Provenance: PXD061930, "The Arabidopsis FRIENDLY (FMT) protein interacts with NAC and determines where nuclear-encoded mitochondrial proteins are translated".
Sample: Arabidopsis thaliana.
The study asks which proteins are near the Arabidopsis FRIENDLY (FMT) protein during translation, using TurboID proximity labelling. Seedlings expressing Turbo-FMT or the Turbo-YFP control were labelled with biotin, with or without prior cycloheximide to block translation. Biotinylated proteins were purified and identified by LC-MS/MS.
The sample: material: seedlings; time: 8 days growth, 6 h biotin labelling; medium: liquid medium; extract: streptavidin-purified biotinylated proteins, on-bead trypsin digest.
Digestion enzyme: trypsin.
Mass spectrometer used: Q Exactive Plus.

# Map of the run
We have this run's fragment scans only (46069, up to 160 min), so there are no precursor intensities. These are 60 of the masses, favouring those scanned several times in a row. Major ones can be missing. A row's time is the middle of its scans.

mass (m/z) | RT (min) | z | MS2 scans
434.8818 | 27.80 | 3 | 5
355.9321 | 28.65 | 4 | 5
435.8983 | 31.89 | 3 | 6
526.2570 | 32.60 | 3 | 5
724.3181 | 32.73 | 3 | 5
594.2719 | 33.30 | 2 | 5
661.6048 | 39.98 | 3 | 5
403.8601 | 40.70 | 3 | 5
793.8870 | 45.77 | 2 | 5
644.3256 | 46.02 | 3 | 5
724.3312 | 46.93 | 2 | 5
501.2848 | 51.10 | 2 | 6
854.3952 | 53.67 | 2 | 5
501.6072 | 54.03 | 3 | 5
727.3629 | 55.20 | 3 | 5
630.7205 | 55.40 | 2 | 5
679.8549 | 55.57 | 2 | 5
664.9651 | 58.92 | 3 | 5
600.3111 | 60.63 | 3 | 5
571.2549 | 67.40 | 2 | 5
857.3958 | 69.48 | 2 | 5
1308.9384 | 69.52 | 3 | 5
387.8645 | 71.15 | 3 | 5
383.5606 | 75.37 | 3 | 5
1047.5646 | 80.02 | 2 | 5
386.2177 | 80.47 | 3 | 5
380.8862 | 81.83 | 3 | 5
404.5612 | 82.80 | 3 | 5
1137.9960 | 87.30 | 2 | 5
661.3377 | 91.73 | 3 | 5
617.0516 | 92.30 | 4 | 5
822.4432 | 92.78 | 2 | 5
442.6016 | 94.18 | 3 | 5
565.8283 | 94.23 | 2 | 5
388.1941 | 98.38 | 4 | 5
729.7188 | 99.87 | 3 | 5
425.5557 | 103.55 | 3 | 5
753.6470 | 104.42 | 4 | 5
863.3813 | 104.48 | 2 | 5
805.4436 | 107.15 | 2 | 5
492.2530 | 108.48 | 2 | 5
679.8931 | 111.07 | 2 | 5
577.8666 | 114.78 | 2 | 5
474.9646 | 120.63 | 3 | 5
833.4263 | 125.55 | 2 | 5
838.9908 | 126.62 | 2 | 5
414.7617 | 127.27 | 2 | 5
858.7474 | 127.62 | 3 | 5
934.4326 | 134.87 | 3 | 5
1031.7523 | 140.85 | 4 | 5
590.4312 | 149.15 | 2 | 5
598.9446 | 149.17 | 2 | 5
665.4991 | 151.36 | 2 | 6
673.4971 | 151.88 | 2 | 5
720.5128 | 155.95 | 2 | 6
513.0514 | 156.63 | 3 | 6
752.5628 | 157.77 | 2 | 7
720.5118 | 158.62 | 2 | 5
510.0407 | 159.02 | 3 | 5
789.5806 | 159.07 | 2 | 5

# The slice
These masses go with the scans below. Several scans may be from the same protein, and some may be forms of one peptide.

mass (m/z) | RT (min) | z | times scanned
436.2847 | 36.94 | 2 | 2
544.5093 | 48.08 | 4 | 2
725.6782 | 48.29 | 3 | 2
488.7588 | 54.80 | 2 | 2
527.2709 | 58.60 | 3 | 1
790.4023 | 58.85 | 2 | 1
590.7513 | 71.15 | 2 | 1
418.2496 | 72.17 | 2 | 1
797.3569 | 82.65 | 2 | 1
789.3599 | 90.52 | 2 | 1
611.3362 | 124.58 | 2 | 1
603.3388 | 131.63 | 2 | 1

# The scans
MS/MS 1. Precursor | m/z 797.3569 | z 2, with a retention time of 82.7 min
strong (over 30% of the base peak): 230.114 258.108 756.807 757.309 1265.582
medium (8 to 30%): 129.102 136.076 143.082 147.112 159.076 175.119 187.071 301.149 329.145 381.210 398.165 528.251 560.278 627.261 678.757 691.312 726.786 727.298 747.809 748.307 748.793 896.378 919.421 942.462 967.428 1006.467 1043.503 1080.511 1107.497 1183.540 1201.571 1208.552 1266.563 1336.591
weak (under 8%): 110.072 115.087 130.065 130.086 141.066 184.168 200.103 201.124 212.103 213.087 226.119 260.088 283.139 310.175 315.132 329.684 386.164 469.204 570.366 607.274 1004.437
Possible sequences:
  ADAAGTTSDLYM[+15.9949]AYK (firm)
Protein: Eukaryotic translation initiation factor 4G (EIF4G, Q76E23)
Peak labels:
258.108,b3
230.114,a3
1265.582,y11
1006.467,y8
1107.497,y9
187.071,b2
136.076,Y immonium
129.102,y1-H2O
147.112,y1
1201.571,y11-CH4SO
691.312,y5
919.421,y7
301.149,a4
329.145,b4
1208.552,y10
143.082,internal-AA
1043.503,y9-CH4SO
159.076,a2
381.210,y3
1336.591,y12
528.251,y4
310.175,y2
315.132,internal-DAAG
386.164,b5
469.204,b6-H2O
130.086,y1-NH3
200.103,internal-AAG
115.087,internal-AA-CO

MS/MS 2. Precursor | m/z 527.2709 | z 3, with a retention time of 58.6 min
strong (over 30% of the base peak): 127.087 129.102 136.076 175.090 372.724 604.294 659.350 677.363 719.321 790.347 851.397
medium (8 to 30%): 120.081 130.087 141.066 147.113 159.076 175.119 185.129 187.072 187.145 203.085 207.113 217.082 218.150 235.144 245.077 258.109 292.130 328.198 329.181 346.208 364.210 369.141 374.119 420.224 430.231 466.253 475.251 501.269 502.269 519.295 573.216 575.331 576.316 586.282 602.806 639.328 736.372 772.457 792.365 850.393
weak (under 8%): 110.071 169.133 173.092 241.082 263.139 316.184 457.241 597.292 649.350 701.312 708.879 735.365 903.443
Possible sequences:
  KYQVGTIADEEQAK (firm)
Protein: Eukaryotic translation initiation factor 4G (EIF4G, Q76E23)
Peak labels:
719.321,y6
659.350,b6-H2O
677.363,b6
604.294,y5
129.102,y1-H2O
136.076,Y immonium
475.251,y4
147.113,y1
218.150,y2
576.316,b5
187.072,internal-AD
420.224,b3
245.077,internal-DE
519.295,b4
346.208,y3
329.181,y3-NH3
130.087,y1-NH3
586.282,y5-H2O
159.076,internal-GT
141.066,internal-GT-H2O
328.198,y3-H2O
502.269,b4-NH3
185.129,internal-IA
258.109,internal-EQ
374.119,internal-DEE
217.082,internal-DE-CO
292.130,internal-YQ
903.443,y8
457.241,y4-H2O
701.312,y6-H2O
Probably co-isolated: AMDSFAPGEK, 2+, precursor 526.74. Ions: b2 203.085, y4 430.231, y5 501.269, y7 735.365, y8 850.393

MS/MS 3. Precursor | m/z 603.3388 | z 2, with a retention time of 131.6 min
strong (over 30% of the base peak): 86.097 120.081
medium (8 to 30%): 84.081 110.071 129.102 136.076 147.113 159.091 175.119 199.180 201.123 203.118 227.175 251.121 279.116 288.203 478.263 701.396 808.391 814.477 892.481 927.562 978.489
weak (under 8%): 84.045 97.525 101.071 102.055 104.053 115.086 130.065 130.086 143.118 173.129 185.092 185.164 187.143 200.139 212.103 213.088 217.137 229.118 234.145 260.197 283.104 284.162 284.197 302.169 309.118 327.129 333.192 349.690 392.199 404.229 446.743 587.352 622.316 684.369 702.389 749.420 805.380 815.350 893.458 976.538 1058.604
Possible sequences:
  FMLINAIDLR (firm)
Protein: Eukaryotic translation initiation factor 4G (EIF4G, Q76E23)
Peak labels:
86.097,L/I immonium
120.081,F immonium
251.121,a2
279.116,b2
701.396,y6
288.203,y2
927.562,y8
199.180,internal-LI-CO
814.477,y7
201.123,internal-ID-CO
175.119,y1
227.175,internal-LI
392.199,b3
587.352,y5
104.053,M immonium
229.118,internal-ID
1058.604,y9
684.369,y6-NH3

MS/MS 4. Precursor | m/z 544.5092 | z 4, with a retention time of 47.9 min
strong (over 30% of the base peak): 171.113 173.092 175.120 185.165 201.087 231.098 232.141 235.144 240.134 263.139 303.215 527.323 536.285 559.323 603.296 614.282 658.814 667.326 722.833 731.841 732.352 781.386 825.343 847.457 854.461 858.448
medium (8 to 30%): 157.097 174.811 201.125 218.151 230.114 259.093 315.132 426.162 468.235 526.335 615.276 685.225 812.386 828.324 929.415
Possible sequences:
  VAEEGQVEQTEEEREEKR (good)
Protein: Eukaryotic translation initiation factor 4G (EIF4G, Q76E23)
Peak labels:
731.841,y11++
175.120,y1
171.113,b2
667.326,y10++
658.814,y10-NH3++
614.282,b6
603.296,y9++
781.386,y12++
722.833,y11-H2O++
303.215,y2
315.132,internal-EGQ

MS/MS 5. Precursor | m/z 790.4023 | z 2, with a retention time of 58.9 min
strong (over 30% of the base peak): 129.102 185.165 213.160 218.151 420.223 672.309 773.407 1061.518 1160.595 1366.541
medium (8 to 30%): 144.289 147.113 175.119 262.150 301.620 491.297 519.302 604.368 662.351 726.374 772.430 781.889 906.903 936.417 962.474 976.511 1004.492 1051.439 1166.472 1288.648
Same neutral mass as scan 2, in a different charge state and at about the same time. The peaks in common include that scan's b3, b4, y1 and y2.
Possible sequences:
  KYQVGTIADEEQAK (firm)
Protein: Eukaryotic translation initiation factor 4G (EIF4G, Q76E23)
Peak labels:
129.102,y1-H2O
1061.518,y10
1160.595,y11
218.151,y2
773.407,b7-NH3
420.223,b3
772.430,b7-H2O
1288.648,y12
147.113,y1
781.889,parent-NH3++
976.511,b9
1004.492,y9
519.302,b4
491.297,a4

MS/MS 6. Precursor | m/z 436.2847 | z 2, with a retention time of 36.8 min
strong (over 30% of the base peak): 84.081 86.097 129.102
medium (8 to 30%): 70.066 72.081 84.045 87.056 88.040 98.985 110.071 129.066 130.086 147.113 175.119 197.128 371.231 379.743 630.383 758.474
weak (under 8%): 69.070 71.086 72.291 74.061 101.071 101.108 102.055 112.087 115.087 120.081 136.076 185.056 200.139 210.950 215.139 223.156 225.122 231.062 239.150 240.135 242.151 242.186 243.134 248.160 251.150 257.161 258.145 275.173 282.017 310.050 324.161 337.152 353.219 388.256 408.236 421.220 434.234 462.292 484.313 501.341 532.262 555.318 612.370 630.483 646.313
Possible sequences:
  IKEILQK (fair)
  LKEILQK (speculative)
Leucine and isoleucine cannot be told apart here.
Protein: Eukaryotic translation initiation factor 4G (EIF4G, Q76E23)
Peak labels under the best match:
129.102,y1-H2O
86.097,L/I immonium
84.081,K-NH3 immonium
630.383,y5
147.113,y1
84.045,E-H2O immonium
130.086,y1-NH3
371.231,b3
379.743,y6++
758.474,y6
101.071,Q immonium
258.145,y2-NH3
102.055,E immonium
501.341,y4
388.256,y3
257.161,y2-H2O
612.370,y5-H2O
242.186,b2
275.173,y2
353.219,b3-H2O
484.313,b4
101.108,K immonium

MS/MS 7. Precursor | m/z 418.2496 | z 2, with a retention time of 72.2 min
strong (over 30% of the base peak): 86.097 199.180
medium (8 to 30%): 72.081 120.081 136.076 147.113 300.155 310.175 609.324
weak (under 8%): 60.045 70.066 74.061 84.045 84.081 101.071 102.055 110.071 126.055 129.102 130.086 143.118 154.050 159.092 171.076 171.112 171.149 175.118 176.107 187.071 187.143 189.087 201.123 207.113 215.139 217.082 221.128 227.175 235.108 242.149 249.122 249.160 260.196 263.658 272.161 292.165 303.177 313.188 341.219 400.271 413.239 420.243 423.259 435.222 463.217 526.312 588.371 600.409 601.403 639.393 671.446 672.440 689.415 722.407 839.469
Possible sequences:
  LIGELYK (firm)
Protein: Eukaryotic translation initiation factor 4G (EIF4G, Q76E23)
Peak labels:
86.097,L/I immonium
199.180,a2
609.324,y5
136.076,Y immonium
300.155,internal-IGE
310.175,y2
147.113,y1
722.407,y6
129.102,y1-H2O
423.259,y3
227.175,b2
84.081,K-NH3 immonium
187.071,internal-GE
130.086,y1-NH3
292.165,y2-H2O
84.045,E-H2O immonium
463.217,internal-GELY
171.112,internal-IG
143.118,internal-IG-CO
102.055,E immonium
413.239,b4

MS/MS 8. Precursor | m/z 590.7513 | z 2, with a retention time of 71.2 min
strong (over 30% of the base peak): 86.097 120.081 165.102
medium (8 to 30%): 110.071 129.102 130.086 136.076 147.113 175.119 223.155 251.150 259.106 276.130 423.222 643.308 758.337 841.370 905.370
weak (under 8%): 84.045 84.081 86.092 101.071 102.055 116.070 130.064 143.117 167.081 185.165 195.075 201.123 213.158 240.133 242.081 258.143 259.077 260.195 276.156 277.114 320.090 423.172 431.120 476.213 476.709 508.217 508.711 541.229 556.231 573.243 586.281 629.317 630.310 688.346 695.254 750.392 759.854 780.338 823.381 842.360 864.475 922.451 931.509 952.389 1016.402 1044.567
Possible sequences:
  FQM[+15.9949]DGYFEK (firm)
Protein: Eukaryotic translation initiation factor 4G (EIF4G, Q76E23)
Peak labels:
120.081,F immonium
905.370,y7
841.370,y7-CH4SO
147.113,y1
276.130,b2
758.337,y6
129.102,y1-H2O
423.222,y3
130.086,y1-NH3
136.076,Y immonium
643.308,y5
259.106,b2-NH3
84.081,K-NH3 immonium
1016.402,b8-H2O
508.217,y8-H2O++
258.143,y2-H2O
276.156,y2
508.711,y8-NH3++
84.045,E-H2O immonium
102.055,E immonium
101.071,Q immonium
586.281,y4
320.090,internal-M[+15.9949]DG
423.172,b3

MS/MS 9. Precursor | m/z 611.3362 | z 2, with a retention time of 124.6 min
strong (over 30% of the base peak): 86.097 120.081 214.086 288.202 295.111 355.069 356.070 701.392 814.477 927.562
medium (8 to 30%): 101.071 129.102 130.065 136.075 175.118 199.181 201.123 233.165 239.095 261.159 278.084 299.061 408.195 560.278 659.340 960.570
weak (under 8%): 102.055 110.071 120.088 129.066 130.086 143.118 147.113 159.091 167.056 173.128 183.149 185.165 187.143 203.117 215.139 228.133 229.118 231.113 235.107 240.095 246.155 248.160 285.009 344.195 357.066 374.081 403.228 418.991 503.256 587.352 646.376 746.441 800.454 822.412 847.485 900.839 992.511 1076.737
Compared with scan 3, this peptide measures about 15.99 Da heavier. Shared peaks include scan 3's y1, y2, y5, y6, y7 and y8. Shifted by that mass: that scan's b2 to 295.111, b3 to 408.195.
Possible sequences:
  FM[+15.9949]LINAIDLR (firm)
Protein: Eukaryotic translation initiation factor 4G (EIF4G, Q76E23)
Peak labels:
86.097,L/I immonium
120.081,F immonium
927.562,y8
288.202,y2
295.111,b2
701.392,y6
814.477,y7
408.195,b3
175.118,y1
201.123,internal-ID-CO
403.228,y3
231.113,b2-CH4SO
587.352,y5
344.195,b3-CH4SO
229.118,internal-ID
228.133,internal-IN

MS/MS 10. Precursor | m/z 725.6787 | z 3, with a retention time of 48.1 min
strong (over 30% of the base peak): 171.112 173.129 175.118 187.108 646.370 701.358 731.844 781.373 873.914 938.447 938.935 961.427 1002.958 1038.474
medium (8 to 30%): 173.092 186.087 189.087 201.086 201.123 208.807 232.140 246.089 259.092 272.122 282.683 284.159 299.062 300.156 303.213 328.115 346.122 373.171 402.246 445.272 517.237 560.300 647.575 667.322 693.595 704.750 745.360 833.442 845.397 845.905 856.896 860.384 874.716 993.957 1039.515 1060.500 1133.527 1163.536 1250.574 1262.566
Same neutral mass as scan 4, at another charge and at about the same time. The peaks in common include that scan's b2, y1, y2, y10++, y11++ and y12++.
Possible sequences:
  VAEEGQVEQTEEEREEKR (firm)
Protein: Eukaryotic translation initiation factor 4G (EIF4G, Q76E23)
Peak labels:
1002.958,y16++
873.914,y14++
171.112,b2
1038.474,y17++
731.844,y11++
781.373,y12++
175.118,y1
303.213,y2
201.086,internal-AE
845.905,y13++ M+1
667.322,y10++
173.092,internal-AE-CO
993.957,y16-H2O++
259.092,internal-EE
300.156,b3
845.397,y13++
186.087,internal-GQ

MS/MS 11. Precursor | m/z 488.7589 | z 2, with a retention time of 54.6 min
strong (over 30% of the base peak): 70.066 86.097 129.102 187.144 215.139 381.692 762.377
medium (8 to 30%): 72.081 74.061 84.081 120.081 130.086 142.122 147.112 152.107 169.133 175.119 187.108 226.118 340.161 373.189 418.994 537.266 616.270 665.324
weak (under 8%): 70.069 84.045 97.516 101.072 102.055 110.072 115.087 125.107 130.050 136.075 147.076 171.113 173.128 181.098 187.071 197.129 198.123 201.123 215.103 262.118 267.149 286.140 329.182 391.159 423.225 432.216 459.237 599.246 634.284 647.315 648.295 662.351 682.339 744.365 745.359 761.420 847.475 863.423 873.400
Possible sequences:
  LTPQNFEK (firm)
Protein: Eukaryotic translation initiation factor 4G (EIF4G, Q76E23)
Peak labels:
86.097,L/I immonium
381.692,y6++
187.144,a2
762.377,y6
70.066,P immonium
215.139,b2
129.102,y1-H2O
84.081,K-NH3 immonium
147.112,y1
537.266,y4
120.081,F immonium
665.324,y5
226.118,internal-PQ
340.161,internal-PQN
130.086,y1-NH3
616.270,internal-PQNFE
74.061,T immonium
648.295,y5-NH3
84.045,E-H2O immonium
102.055,E immonium
863.423,y7
423.225,y3
101.072,Q immonium
432.216,y7++
198.123,internal-PQ-CO
262.118,internal-NF
744.365,y6-H2O
647.315,y5-H2O
391.159,internal-NFE
197.129,b2-H2O

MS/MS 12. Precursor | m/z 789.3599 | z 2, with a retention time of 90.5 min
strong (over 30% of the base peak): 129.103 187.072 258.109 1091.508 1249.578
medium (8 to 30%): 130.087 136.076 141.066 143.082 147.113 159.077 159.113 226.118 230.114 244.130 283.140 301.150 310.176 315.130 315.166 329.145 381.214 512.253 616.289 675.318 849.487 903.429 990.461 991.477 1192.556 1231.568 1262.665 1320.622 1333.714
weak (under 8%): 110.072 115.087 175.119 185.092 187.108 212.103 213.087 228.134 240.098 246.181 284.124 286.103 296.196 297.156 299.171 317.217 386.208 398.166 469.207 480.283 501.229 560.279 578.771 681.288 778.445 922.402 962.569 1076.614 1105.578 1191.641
Against scan 1, the neutral mass is about 15.99 Da lighter. Recurring here: scan 1's b2, b3, b4, y1, y2 and y3. Moved by the same mass: that scan's y4 to 512.253, y5 to 675.318, y7 to 903.429, y8 to 990.461, y9 to 1091.508.
Possible sequences:
  ADAAGTTSDLYMAYK (firm)
Protein: Eukaryotic translation initiation factor 4G (EIF4G, Q76E23)
Peak labels:
258.109,b3
1249.578,y11
187.072,b2
1091.508,y9
129.103,y1-H2O
990.461,y8
147.113,y1
381.214,y3
1192.556,y10
310.176,y2
512.253,y4
136.076,Y immonium
159.077,a2
329.145,b4
1320.622,y12
675.318,y5
1231.568,y11-H2O
130.087,y1-NH3
301.150,a4
143.082,internal-AA
903.429,y7
230.114,a3
616.289,y11-H2O++
315.130,internal-DAAG
240.098,b3-H2O
115.087,internal-AA-CO
469.207,b6-H2O

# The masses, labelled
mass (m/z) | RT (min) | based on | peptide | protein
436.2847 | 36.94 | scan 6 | IKEILQK (I or L uncertain) | EIF4G
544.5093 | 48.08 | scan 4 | VAEEGQVEQTEEEREEKR | EIF4G
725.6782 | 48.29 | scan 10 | VAEEGQVEQTEEEREEKR | EIF4G
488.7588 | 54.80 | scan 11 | LTPQNFEK | EIF4G
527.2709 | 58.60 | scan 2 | KYQVGTIADEEQAK | EIF4G
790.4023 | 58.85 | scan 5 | KYQVGTIADEEQAK | EIF4G
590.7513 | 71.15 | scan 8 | FQM[+15.9949]DGYFEK | EIF4G
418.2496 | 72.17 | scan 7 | LIGELYK | EIF4G
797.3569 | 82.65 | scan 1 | ADAAGTTSDLYM[+15.9949]AYK | EIF4G
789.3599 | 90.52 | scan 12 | ADAAGTTSDLYMAYK | EIF4G
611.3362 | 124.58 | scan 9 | FM[+15.9949]LINAIDLR | EIF4G
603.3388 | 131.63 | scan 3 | FMLINAIDLR | EIF4G

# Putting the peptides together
- Scans 1, 2, 3, 4, 5, 6, 7, 8, 9, 10, 11 and 12: 8 peptides of Eukaryotic translation initiation factor 4G (EIF4G, Q76E23). These scans cover residues 816-837, 1082-1095, 1106-1113, 1198-1215, 1228-1234, 1283-1291 and 1307-1316 of its 1727 residues.